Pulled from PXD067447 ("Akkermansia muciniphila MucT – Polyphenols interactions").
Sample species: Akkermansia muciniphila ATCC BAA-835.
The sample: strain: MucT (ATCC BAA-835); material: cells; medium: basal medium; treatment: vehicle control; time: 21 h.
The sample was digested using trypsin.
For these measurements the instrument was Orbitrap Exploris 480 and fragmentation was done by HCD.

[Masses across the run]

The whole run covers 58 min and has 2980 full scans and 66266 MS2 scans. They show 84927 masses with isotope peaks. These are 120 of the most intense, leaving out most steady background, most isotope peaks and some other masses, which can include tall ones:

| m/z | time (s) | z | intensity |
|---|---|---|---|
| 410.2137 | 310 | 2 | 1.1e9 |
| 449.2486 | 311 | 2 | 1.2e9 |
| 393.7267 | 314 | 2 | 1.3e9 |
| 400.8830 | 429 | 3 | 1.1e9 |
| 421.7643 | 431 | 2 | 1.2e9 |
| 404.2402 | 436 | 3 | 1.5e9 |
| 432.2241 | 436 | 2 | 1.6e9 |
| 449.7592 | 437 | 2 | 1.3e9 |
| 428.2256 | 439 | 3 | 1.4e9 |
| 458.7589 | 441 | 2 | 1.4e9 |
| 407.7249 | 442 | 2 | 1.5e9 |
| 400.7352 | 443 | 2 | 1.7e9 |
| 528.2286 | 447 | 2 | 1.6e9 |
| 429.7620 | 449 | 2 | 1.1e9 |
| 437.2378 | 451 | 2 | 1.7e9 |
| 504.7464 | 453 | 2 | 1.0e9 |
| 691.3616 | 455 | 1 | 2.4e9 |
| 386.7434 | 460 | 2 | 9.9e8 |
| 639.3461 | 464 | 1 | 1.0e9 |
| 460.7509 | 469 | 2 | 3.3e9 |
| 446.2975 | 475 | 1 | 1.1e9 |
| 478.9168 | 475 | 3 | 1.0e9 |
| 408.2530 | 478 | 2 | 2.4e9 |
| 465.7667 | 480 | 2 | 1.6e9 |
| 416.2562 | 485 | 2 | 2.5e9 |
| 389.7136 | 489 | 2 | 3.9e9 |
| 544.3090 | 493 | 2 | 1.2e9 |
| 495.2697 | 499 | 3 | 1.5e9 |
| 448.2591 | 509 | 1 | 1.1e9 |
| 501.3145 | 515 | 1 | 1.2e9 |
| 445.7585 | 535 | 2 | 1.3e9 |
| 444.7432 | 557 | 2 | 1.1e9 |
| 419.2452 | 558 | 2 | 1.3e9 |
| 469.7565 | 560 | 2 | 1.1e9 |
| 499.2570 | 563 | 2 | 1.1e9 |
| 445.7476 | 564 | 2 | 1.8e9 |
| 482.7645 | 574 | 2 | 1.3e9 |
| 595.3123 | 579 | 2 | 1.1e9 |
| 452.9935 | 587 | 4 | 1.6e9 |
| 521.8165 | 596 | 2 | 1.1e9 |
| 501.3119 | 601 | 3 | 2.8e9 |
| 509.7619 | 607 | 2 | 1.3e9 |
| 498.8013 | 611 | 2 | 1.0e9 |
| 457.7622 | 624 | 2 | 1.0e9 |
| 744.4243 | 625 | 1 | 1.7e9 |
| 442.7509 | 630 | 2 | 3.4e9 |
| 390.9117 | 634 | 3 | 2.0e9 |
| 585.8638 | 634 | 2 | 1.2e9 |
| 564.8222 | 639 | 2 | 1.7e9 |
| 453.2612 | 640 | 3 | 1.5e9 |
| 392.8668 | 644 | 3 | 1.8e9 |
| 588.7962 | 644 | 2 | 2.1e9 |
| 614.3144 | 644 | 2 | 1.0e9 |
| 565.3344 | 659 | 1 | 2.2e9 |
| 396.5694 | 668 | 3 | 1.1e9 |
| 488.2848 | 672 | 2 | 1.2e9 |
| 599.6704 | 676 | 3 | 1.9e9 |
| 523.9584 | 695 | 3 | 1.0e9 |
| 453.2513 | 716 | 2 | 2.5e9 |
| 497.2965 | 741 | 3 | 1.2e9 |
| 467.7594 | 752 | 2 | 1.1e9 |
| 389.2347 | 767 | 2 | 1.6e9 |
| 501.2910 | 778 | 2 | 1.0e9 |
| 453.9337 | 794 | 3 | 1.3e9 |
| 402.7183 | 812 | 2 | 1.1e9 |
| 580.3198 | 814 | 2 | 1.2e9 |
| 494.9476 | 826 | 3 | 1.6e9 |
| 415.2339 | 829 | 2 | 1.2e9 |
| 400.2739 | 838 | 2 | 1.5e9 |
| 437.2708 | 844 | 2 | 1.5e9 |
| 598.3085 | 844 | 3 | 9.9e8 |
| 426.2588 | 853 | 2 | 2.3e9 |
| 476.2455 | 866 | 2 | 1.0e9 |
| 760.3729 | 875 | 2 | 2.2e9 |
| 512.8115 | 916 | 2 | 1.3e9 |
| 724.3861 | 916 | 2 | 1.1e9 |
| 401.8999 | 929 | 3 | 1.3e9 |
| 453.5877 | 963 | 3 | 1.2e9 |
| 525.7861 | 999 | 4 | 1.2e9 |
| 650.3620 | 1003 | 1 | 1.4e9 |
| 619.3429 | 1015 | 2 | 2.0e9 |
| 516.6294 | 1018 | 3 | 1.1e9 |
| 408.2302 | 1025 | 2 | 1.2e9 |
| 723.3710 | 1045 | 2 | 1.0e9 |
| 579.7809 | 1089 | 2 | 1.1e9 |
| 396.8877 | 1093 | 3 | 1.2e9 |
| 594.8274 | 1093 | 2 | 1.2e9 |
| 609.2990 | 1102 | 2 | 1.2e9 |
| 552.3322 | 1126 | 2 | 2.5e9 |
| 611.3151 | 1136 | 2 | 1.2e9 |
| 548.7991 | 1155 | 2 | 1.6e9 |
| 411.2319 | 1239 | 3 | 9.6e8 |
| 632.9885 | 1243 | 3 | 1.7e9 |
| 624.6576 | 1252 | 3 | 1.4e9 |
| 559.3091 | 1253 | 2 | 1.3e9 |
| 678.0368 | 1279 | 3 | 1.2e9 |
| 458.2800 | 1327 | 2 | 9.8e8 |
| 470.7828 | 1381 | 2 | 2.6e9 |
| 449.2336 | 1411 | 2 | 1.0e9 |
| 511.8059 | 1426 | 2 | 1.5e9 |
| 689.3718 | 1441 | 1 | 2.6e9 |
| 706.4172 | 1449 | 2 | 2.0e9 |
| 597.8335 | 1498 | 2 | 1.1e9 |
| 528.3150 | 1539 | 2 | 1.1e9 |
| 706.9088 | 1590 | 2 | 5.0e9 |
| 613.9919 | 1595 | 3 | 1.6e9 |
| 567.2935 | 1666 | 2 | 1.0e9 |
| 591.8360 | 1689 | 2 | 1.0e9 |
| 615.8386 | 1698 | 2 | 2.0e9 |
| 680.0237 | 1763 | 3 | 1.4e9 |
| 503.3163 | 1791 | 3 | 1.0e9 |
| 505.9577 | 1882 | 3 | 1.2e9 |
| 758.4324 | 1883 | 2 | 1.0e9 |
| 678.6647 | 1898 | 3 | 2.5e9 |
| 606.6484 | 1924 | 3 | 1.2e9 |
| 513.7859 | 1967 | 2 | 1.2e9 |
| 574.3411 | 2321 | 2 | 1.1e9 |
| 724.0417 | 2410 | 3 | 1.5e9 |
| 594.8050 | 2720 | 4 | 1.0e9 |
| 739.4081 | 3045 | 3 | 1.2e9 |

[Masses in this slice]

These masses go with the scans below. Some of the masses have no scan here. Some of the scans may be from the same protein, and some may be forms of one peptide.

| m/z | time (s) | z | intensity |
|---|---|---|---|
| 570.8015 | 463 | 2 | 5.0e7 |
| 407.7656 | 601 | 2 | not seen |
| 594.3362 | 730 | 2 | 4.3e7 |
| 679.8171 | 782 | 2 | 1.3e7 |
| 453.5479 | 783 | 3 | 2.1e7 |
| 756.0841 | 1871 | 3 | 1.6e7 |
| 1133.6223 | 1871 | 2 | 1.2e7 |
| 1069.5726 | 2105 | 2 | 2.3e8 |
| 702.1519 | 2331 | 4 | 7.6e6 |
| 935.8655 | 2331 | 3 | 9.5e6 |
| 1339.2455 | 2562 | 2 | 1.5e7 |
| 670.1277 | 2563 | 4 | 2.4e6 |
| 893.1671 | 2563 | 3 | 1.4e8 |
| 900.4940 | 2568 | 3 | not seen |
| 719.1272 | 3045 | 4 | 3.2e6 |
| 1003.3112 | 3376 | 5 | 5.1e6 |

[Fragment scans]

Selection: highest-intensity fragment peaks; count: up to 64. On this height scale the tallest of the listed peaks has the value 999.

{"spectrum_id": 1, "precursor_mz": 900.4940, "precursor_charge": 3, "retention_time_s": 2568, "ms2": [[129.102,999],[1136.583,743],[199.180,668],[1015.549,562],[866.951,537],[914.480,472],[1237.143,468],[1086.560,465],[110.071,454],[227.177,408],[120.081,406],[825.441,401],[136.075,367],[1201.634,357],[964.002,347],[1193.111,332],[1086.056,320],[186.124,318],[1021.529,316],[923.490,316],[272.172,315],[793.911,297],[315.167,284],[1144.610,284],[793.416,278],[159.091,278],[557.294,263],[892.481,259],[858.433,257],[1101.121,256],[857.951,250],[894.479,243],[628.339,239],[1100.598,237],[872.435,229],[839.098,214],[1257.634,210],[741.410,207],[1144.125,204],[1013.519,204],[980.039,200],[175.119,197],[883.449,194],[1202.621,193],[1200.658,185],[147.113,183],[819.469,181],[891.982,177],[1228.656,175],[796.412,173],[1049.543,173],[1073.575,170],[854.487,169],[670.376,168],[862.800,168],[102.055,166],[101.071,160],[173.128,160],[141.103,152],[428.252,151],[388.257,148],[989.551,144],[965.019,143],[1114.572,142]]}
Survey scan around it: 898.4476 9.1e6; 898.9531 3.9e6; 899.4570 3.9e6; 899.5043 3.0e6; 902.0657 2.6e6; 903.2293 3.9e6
Marked peaks: 129.10 y1-H2O, 199.18 a2, 1015.55 y20 2+, 866.95 y17 2+, 914.48 y18-H2O 2+, 1237.14 y25 2+, 227.18 b2, 1201.63 y24 2+, 1193.11 y24-NH3 2+, 923.49 y18 2+, 557.29 b6, 858.43 y17-NH3 2+, 857.95 y17-H2O 2+, 894.48 parent-H2O 3+, 1100.60 y22 2+, 741.41 b8, 1144.13 y23 2+, 980.04 y19 2+, 1200.66 y12, 147.11 y1, 1228.66 y25-NH3 2+, 854.49 b9, 670.38 b7, 862.80 y26 3+, 102.06 immonium E, 101.07 immonium Q, 388.26 y4
Rank 1: ILADSGIAIIPADNLDEAAQKAVAAVK with a sodium ion in place of a proton (+21.982 Da) (unlocalised) (confidence 0.40)

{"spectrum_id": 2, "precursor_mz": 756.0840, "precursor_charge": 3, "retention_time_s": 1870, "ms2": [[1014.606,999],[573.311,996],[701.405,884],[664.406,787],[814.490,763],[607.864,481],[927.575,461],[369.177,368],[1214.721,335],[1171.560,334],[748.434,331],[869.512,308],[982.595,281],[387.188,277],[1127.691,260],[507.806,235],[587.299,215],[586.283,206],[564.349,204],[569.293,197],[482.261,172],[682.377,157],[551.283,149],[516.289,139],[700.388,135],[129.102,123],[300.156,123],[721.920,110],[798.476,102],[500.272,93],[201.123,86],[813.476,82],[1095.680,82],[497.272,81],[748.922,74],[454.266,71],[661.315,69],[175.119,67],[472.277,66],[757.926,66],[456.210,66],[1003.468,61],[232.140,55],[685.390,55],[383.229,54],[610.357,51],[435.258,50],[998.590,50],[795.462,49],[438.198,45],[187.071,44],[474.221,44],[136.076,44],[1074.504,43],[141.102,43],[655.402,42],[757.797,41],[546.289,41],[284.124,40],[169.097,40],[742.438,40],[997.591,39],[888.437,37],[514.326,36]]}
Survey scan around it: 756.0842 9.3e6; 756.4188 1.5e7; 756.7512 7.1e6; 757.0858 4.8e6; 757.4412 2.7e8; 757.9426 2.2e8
Marked peaks: 1171.56 y11, 869.51 b9, 982.60 b10, 586.28 y11 2+, 129.10 y1-H2O, 798.48 b8, 1095.68 b11, 661.32 y6, 1003.47 y9, 685.39 b7, 610.36 b6-H2O, 435.26 b9 2+, 1074.50 y10, 546.29 y5, 888.44 y8
Rank 1: KILADSGIAIIPADNLDEAAQK (confidence 0.90)

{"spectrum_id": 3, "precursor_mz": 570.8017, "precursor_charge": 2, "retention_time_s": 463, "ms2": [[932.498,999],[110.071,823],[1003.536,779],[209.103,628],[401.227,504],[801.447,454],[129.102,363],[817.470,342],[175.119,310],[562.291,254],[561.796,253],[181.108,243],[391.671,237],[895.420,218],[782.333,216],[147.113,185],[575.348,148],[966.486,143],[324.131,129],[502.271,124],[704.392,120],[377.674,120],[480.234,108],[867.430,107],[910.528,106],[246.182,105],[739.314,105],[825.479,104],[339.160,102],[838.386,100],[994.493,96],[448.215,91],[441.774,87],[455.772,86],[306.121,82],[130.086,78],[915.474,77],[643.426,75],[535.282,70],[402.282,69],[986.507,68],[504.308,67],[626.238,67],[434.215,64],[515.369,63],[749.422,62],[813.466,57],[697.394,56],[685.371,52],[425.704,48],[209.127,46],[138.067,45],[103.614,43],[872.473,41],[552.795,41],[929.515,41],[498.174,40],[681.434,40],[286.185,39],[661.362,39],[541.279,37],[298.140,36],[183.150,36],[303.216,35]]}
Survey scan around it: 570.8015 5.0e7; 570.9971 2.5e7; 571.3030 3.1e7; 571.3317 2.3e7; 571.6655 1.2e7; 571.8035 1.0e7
Marked peaks: 932.50 y8, 110.07 immonium H, 1003.54 y9, 209.10 b2, 817.47 y7, 175.12 y1, 562.29 parent-NH3 2+, 561.80 parent-H2O 2+, 181.11 a2, 895.42 b8, 966.49 b9, 324.13 b3, 502.27 y9 2+, 704.39 y6, 448.22 b8 2+, 306.12 b3-H2O, 915.47 y8-NH3, 986.51 y9-NH3
Rank 1: HADLLDMVAR (confidence 0.70)

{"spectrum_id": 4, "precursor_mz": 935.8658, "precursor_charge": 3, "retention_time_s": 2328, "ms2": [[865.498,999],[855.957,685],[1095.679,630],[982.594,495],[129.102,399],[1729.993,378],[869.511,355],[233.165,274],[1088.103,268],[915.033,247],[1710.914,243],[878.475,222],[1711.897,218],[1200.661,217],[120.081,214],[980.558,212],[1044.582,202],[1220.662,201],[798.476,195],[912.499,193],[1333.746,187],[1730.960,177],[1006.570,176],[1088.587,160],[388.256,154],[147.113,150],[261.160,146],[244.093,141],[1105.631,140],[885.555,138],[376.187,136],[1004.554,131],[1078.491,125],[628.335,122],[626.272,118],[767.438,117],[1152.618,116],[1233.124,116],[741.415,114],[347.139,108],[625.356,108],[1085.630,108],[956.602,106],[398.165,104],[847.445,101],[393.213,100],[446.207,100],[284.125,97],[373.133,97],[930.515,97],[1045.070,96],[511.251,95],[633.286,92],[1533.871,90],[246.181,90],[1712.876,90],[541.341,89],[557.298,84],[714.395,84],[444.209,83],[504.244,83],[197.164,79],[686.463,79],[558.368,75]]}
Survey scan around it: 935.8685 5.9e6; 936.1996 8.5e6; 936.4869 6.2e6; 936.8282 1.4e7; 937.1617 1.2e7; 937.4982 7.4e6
Against scan 2, the neutral mass is about 539.35 Da heavier. The peaks in common include scan 2's b8, b9, b10 and b11. Shifted by that mass, divided by the ion's charge: scan 2's y5 to 1085.63 (y11 here), y6 to 1200.66 (y12 here), y11 to 1710.91 (y17 here), y11 2+ to 855.96 (y17 2+ here).
Marked peaks: 855.96 y17 2+, 1095.68 b11, 982.59 b10, 129.10 y1-H2O, 869.51 b9, 1710.91 y17, 1200.66 y12, 798.48 b8, 912.50 y18 2+, 388.26 y4, 147.11 y1, 885.56 y9, 1004.55 y20 2+, 1085.63 y11, 956.60 y10, 398.17 int(PADN), 847.45 y17-NH3 2+, 284.13 int(PAD), 511.25 int(PADNL), 246.18 y2, 541.34 b5, 714.40 y14 2+, 686.46 y7, 558.37 y6
Rank 1: KILADSGIAIIPADNLDEAAQKAVAAVK (confidence 0.99)

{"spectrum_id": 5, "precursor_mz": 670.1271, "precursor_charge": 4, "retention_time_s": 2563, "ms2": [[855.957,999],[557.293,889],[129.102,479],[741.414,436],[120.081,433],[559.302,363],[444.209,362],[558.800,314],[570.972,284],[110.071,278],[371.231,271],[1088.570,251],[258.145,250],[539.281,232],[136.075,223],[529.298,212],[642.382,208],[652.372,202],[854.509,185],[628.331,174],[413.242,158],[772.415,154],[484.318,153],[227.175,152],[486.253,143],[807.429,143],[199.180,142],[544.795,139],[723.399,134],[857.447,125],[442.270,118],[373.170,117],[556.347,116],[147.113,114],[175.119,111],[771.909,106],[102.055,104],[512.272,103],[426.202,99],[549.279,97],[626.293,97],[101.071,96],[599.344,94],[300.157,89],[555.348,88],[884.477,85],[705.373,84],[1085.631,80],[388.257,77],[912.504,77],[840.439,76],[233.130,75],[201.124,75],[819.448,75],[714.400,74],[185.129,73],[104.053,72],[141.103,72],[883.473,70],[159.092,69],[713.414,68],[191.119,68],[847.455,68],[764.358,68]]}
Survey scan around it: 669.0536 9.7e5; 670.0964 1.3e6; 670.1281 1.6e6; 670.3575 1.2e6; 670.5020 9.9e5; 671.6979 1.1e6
Relative to scan 4, this peptide measures about 128.10 Da lighter. The peaks in common include that scan's y1, y4, y11, y14 2+, y17 2+ and y18 2+. Moved by the same mass: that scan's b5 to 413.24 (b4 here), b9 to 741.41 (b8 here), b10 to 854.51 (b9 here).
Marked peaks: 855.96 y17 2+, 557.29 b6, 129.10 y1-H2O, 741.41 b8, 570.97 y17 3+, 371.23 y4-NH3, 258.15 int(SGI), 539.28 b6-H2O, 529.30 a6, 652.37 b7-H2O, 854.51 b9, 413.24 b4, 772.42 y15 2+ M+1, 227.18 b2, 807.43 y16 2+, 199.18 a2, 723.40 b8-H2O, 373.17 int(DSGI), 147.11 y1, 771.91 y15 2+, 102.06 immonium E, 101.07 immonium Q, 300.16 int(LAD), 1085.63 y11, 388.26 y4, 912.50 y18 2+, 714.40 y14 2+, 185.13 int(LA), 847.46 y17-NH3 2+
Rank 1: ILADSGIAIIPADNLDEAAQKAVAAVK (confidence 0.90)

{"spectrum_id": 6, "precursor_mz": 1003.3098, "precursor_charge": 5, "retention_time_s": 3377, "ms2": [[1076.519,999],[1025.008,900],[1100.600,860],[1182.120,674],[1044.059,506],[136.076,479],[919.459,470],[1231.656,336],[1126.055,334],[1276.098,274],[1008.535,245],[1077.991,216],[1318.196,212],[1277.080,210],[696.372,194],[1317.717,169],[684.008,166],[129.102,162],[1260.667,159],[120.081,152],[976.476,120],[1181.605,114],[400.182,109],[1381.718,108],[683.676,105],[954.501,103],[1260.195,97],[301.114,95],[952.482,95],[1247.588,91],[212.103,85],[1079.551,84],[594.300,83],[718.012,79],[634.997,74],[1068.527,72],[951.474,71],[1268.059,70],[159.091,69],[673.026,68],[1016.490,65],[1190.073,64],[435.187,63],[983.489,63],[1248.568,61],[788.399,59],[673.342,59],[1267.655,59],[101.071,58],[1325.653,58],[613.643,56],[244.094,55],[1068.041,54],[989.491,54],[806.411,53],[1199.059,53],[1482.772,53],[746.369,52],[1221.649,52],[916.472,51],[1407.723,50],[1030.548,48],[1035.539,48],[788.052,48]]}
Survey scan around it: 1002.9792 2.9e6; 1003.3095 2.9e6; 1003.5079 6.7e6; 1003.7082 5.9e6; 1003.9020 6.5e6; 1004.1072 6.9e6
Marked peaks: no assignments
Rank 1: unknown

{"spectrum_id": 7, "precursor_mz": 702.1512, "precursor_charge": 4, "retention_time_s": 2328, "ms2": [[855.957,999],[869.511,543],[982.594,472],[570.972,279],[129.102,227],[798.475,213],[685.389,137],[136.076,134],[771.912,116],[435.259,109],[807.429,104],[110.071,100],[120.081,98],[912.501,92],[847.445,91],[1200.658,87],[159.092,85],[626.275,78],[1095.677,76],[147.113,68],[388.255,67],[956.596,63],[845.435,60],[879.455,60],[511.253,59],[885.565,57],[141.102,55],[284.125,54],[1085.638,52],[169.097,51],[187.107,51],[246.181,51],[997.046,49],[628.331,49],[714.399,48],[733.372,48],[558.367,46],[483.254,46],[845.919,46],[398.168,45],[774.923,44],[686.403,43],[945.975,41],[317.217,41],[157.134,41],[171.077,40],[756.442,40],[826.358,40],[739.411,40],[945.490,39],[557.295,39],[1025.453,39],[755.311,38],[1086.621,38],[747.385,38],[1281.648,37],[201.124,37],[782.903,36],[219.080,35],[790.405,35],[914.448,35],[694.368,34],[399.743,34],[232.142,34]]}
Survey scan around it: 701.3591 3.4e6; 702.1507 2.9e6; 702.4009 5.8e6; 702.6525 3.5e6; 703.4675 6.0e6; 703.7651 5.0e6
Same neutral mass as scan 4, at another charge and at about the same time. The peaks in common include scan 4's y6, y9, y10, y11, y12, y14 2+, y17 2+ and y18 2+.
Marked peaks: 855.96 y17 2+, 869.51 b9, 982.59 b10, 570.97 y17 3+, 129.10 y1-H2O, 798.48 b8, 685.39 b7, 771.91 y15 2+, 435.26 b9 2+, 807.43 y16 2+, 912.50 y18 2+, 847.45 y17-NH3 2+, 1200.66 y12, 1095.68 b11, 147.11 y1, 388.26 y4, 956.60 y10, 511.25 int(PADNL), 885.57 y9, 141.10 int(PA-CO), 284.13 int(PAD), 1085.64 y11, 169.10 int(PA), 246.18 y2, 714.40 y14 2+, 558.37 y6, 398.17 int(PADN), 317.22 y3, 399.74 b8 2+
Rank 1: KILADSGIAIIPADNLDEAAQKAVAAVK (confidence 0.99)

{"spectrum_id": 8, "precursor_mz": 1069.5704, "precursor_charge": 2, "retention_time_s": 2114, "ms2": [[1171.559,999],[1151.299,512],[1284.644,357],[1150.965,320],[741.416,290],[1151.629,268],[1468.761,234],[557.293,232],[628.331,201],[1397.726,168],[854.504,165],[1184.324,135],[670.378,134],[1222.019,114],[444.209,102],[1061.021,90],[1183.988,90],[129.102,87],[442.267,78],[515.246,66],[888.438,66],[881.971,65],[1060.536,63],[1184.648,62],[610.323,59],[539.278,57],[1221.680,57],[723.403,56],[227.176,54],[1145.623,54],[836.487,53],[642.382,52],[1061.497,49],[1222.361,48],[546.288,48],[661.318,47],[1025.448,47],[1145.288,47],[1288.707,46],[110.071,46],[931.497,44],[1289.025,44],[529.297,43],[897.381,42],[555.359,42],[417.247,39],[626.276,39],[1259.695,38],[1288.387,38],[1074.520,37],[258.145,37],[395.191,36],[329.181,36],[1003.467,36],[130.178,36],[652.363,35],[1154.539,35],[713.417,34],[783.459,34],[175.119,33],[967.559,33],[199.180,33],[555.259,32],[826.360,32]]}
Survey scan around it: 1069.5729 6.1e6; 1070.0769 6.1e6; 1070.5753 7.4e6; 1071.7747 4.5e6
Against scan 2, this peptide measures about 128.10 Da lighter. The peaks in common include that scan's y5, y6, y8, y9, y10 and y11. Shifted by that mass: scan 2's b7 to 557.29 (b6 here), b8 to 670.38 (b7 here), b9 to 741.42 (b8 here), b10 to 854.50 (b9 here).
Marked peaks: 1171.56 y11, 1284.64 y12, 741.42 b8, 1468.76 y14, 557.29 b6, 1397.73 y13, 854.50 b9, 670.38 b7, 129.10 y1-H2O, 888.44 y8, 539.28 b6-H2O, 723.40 b8-H2O, 227.18 b2, 836.49 b9-H2O, 642.38 a7, 546.29 y5, 661.32 y6, 529.30 a6, 417.25 y4, 626.28 int(PADNLD), 1074.52 y10, 258.15 y2-NH3, 329.18 y3-NH3, 1003.47 y9, 652.36 b7-H2O, 1154.54 y11-NH3, 713.42 a8, 199.18 a2
Rank 1: ILADSGIAIIPADNLDEAAQK (confidence 0.99)

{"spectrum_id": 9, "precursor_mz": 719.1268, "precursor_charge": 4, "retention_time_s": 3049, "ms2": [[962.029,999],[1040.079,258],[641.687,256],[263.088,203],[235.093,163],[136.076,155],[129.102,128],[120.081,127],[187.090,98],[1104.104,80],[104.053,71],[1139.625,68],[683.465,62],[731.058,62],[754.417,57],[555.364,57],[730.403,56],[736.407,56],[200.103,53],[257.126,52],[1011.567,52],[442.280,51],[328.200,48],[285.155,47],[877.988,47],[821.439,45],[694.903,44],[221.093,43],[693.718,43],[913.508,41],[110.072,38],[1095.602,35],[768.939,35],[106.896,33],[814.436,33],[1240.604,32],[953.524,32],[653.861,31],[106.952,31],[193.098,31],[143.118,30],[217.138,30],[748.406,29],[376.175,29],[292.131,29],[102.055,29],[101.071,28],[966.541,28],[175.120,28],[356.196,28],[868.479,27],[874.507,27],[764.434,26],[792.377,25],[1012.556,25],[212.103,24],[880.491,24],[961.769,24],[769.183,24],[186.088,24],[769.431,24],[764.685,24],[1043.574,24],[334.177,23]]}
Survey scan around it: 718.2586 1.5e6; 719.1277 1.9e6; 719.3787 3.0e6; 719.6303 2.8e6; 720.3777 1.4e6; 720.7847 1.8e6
Marked peaks: 962.03 y18 2+, 1040.08 y20 2+, 641.69 y18 3+, 263.09 b2, 235.09 a2, 136.08 immonium Y, 1104.10 y21 2+, 104.05 immonium M, 1139.63 y22 2+, 683.47 y6, 555.36 y5, 736.41 y21 3+, 200.10 int(AQ), 257.13 int(AQG), 1011.57 y19 2+, 442.28 y4, 285.16 int(QGV), 877.99 y16 2+, 821.44 y15 2+, 221.09 int(GY), 693.72 y20 3+, 913.51 y17 2+, 1095.60 y21-NH3 2+, 814.44 y23 3+, 953.52 y18-NH3 2+, 193.10 int(GY-CO), 376.18 b3, 292.13 int(GYA), 102.06 immonium E, 101.07 immonium Q, 175.12 y1, 356.20 int(AQGV), 186.09 int(QG), 1043.57 y10, 334.18 int(IGY)
Rank 1: MMIGYAQGVPAIVERVDAACDKLGLPR (confidence 0.50); else MMIGYAQGVPAIVERVDAACDKLGIPR (confidence 0.50)
These differ only by I and L, which have the same mass.

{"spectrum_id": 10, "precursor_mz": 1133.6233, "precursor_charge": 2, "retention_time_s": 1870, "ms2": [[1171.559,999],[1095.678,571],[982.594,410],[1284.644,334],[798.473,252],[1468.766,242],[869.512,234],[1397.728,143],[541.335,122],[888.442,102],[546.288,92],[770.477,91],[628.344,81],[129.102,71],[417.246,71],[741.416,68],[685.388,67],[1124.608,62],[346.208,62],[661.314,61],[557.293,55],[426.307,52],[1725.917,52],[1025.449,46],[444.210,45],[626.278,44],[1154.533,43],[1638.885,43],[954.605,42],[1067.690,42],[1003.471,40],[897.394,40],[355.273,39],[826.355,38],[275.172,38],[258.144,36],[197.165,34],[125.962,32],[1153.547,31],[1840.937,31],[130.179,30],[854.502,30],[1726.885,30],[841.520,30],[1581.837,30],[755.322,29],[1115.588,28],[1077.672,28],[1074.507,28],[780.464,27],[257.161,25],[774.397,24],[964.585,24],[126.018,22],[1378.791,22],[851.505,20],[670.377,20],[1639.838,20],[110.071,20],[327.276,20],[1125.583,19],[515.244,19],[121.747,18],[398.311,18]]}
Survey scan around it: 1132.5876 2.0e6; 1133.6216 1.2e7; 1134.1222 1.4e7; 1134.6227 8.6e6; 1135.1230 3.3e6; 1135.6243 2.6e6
The same neutral mass as scan 2, in a different charge state and at about the same time. The peaks in common include that scan's b10, b11, y5, y6, y8, y9, y10 and y11.
Marked peaks: 1171.56 y11, 1095.68 b11, 982.59 b10, 1284.64 y12, 798.47 b8, 1468.77 y14, 869.51 b9, 1397.73 y13, 541.34 b5, 888.44 y8, 546.29 y5, 770.48 a8, 129.10 y1-H2O, 417.25 y4, 685.39 b7, 1124.61 parent-H2O 2+, 346.21 y3, 661.31 y6, 426.31 b4, 1725.92 y17, 626.28 int(PADNLD), 1154.53 y11-NH3, 1638.89 y16, 954.61 a10, 1067.69 a11, 1003.47 y9, 355.27 b3, 275.17 y2, 258.14 y2-NH3, 1153.55 y11-H2O, 1840.94 y18, 841.52 a9, 1581.84 y15, 1077.67 b11-H2O, 1074.51 y10, 780.46 b8-H2O, 257.16 y2-H2O, 774.40 y7, 964.59 b10-H2O, 1378.79 b14, 851.51 b9-H2O, 327.28 a3, 398.31 a4
Rank 1: KILADSGIAIIPADNLDEAAQK (confidence 0.99)

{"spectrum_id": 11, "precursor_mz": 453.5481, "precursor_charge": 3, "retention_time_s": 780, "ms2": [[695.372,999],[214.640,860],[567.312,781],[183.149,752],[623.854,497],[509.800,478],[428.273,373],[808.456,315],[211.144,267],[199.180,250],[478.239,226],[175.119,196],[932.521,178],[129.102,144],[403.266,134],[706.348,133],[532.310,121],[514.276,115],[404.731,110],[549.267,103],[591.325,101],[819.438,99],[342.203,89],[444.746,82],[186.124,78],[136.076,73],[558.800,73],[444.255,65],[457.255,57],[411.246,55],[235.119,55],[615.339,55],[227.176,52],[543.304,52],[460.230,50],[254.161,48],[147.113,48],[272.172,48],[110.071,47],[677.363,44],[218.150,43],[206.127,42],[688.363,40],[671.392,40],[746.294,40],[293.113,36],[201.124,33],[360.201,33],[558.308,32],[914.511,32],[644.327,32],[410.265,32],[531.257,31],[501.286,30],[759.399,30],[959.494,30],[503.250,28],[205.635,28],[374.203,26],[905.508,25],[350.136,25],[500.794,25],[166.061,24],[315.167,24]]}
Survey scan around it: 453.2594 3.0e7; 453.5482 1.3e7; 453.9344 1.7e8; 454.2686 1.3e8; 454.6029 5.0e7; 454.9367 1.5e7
Marked peaks: 175.12 y1, 514.28 y5, 136.08 immonium Y, 457.26 y4, 110.07 immonium H, 746.29 b7, 360.20 y3
Rank 1: YDGHAMAVGPNAR (confidence 0.90)
Apparently also in the isolation window: ILDLPHKDPRR [z=3] - 227.18 b2, 342.20 b3, 428.27 y3, 543.30 y4, 808.46 y6, 905.51 y7, 932.52 b8

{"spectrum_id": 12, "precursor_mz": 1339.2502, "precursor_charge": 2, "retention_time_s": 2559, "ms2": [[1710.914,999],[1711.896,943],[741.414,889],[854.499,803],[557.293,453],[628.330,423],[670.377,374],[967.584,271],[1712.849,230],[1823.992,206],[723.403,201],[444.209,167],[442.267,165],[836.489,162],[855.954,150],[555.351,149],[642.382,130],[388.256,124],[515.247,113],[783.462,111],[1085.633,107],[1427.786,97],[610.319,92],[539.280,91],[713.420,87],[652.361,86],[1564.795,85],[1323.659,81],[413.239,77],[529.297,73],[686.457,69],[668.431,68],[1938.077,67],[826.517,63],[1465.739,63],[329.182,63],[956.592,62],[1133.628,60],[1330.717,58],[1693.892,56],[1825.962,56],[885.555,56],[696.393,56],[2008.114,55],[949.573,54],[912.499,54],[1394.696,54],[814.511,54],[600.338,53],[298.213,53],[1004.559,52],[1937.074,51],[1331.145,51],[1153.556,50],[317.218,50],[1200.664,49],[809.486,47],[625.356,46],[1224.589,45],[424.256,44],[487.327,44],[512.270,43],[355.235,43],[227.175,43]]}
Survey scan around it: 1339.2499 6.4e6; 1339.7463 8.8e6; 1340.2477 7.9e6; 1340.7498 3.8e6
Same neutral mass as scan 5, in a different charge state and at about the same time. Recurring here: that scan's b4, b6, b8, b9, y4, y11, y17 2+ and y18 2+.
Marked peaks: 1710.91 y17, 741.41 b8, 854.50 b9, 557.29 b6, 670.38 b7, 967.58 b10, 1823.99 y18, 723.40 b8-H2O, 836.49 b9-H2O, 855.95 y17 2+, 642.38 a7, 388.26 y4, 1085.63 y11, 1427.79 y14, 539.28 b6-H2O, 713.42 a8, 652.36 b7-H2O, 413.24 b4, 529.30 a6, 686.46 y7, 1938.08 y19 M+1, 329.18 int(SGIA), 956.59 y10, 1693.89 y17-NH3, 885.56 y9, 2008.11 y20, 949.57 b10-H2O, 912.50 y18 2+, 814.51 y8, 298.21 b3, 1004.56 y20 2+, 1937.07 y19, 317.22 y3, 1200.66 y12, 487.33 y5, 355.24 int(GIAI), 227.18 b2
Rank 1: ILADSGIAIIPADNLDEAAQKAVAAVK (confidence 0.99)

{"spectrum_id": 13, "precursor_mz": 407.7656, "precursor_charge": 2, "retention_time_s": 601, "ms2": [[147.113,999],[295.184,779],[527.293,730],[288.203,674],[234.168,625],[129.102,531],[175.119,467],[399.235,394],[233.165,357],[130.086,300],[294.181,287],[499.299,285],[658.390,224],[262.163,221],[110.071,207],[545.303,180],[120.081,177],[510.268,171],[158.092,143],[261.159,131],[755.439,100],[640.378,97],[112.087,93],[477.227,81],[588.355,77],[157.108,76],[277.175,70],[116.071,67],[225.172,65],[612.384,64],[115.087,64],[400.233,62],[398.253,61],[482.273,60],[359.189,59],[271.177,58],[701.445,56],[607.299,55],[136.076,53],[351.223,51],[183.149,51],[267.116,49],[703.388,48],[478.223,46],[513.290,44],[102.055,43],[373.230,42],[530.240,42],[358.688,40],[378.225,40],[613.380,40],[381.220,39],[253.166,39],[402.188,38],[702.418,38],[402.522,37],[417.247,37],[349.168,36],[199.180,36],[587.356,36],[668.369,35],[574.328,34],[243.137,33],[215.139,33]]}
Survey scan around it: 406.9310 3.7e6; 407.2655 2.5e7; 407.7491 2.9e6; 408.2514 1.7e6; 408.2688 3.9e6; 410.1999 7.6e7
Marked peaks: no assignments
Rank 1: no peptide assigned

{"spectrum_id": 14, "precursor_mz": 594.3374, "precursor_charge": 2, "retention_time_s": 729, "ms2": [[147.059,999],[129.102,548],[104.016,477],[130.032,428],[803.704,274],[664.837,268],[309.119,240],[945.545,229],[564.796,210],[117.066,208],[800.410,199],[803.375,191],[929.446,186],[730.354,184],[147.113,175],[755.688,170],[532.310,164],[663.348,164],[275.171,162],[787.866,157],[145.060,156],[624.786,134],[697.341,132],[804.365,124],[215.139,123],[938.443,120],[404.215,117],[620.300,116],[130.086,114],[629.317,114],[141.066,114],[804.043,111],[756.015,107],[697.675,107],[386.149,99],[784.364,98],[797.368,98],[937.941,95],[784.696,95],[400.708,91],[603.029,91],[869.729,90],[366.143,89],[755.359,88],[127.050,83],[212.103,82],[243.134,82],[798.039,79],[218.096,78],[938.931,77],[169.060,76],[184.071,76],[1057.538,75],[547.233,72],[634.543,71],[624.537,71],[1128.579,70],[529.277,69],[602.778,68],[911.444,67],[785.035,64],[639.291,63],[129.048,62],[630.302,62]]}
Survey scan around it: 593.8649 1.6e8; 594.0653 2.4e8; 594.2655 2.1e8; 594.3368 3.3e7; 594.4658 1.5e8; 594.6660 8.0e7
Marked peaks: 129.10 y1-H2O, 945.55 y9, 147.11 y1, 215.14 a2, 130.09 y1-NH3, 243.13 b2, 1057.54 y10-NH3, 529.28 y10-NH3 2+
Rank 1: LEGTNVEIGKK (confidence 0.60)

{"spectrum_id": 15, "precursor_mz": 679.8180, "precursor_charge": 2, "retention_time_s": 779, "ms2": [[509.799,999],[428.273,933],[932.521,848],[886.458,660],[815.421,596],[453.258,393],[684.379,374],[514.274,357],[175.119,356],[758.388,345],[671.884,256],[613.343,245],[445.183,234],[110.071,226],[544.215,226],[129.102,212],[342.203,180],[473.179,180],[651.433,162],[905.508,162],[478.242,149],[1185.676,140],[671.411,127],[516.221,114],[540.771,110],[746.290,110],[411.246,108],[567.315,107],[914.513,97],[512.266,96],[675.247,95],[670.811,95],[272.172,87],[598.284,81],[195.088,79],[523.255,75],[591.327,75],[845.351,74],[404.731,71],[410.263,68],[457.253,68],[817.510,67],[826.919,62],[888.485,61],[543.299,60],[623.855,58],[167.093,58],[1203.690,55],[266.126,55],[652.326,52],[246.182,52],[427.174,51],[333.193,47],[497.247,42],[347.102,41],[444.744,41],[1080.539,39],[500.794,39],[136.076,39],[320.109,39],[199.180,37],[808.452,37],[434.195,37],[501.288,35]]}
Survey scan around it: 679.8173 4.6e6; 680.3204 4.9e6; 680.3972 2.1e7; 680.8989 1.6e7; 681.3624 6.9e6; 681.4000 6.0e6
Same neutral mass as scan 11, at another charge and at about the same time. Shared peaks include that scan's b7, y1, y4 and y5.
Marked peaks: 886.46 y9, 815.42 y8, 684.38 y7, 514.27 y5, 175.12 y1, 613.34 y6, 445.18 a4, 110.07 immonium H, 544.22 b5, 473.18 b4, 516.22 a5, 540.77 y11 2+, 746.29 b7, 512.27 y10 2+, 670.81 parent-H2O 2+, 598.28 y12 2+, 457.25 y4, 266.13 int(GHA), 497.25 y5-NH3, 1080.54 y11, 136.08 immonium Y
Rank 1: YDGHAMAVGPNAR (confidence 0.99)
Apparently also in the isolation window: ILDLPHKDPRR [z=2] - 342.20 b3, 428.27 y3, 543.30 y4, 808.45 y6, 905.51 y7, 932.52 b8, 1185.68 b10

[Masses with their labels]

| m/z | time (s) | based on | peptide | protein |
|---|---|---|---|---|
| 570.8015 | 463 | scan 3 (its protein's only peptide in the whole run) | HADLLDMVAR (uncertain) | Pyridoxamine 5'-phosphate oxidase (A0A6N2SLS1), if the peptide is right (rests on one peptide) |
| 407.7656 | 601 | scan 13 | not assigned | - |
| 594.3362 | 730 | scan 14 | LEGTNVEIGKK (uncertain) | sucC, if the peptide is right |
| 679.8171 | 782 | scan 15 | YDGHAMAVGPNAR | Nickel-dependent hydrogenase large subunit (B2UPR0) |
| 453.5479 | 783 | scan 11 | YDGHAMAVGPNAR | Nickel-dependent hydrogenase large subunit (B2UPR0) |
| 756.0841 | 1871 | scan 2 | KILADSGIAIIPADNLDEAAQK | sucC |
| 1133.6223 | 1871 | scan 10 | KILADSGIAIIPADNLDEAAQK | sucC |
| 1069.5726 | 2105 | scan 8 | ILADSGIAIIPADNLDEAAQK | sucC |
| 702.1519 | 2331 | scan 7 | KILADSGIAIIPADNLDEAAQKAVAAVK | sucC |
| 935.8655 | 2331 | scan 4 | KILADSGIAIIPADNLDEAAQKAVAAVK | sucC |
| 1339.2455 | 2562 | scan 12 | ILADSGIAIIPADNLDEAAQKAVAAVK | sucC |
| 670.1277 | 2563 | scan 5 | ILADSGIAIIPADNLDEAAQKAVAAVK | sucC |
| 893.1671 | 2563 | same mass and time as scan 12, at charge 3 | ILADSGIAIIPADNLDEAAQKAVAAVK | sucC |
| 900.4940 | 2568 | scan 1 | ILADSGIAIIPADNLDEAAQKAVAAVK with a sodium ion in place of a proton (+21.982 Da); the site is not settled (only a guess) | sucC, if the peptide is right |
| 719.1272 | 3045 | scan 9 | MMIGYAQGVPAIVERVDAACDKLGLPR (I or L uncertain) | Nickel-dependent hydrogenase large subunit (B2UPR0) |
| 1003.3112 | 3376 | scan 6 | not assigned | - |

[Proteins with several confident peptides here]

- Scans 2, 4, 5, 7, 8, 10 and 12: 4 peptides of Succinate--CoA ligase [ADP-forming] subunit beta (sucC, B2UMH5). These scans cover residues 366-393 of its 393 residues. Scans 1 and 14 may belong here too.
- Scans 9, 11 and 15: 2 peptides of Nickel-dependent hydrogenase large subunit (Amuc_2129, B2UPR0). These scans cover residues 386-425 of its 585 residues.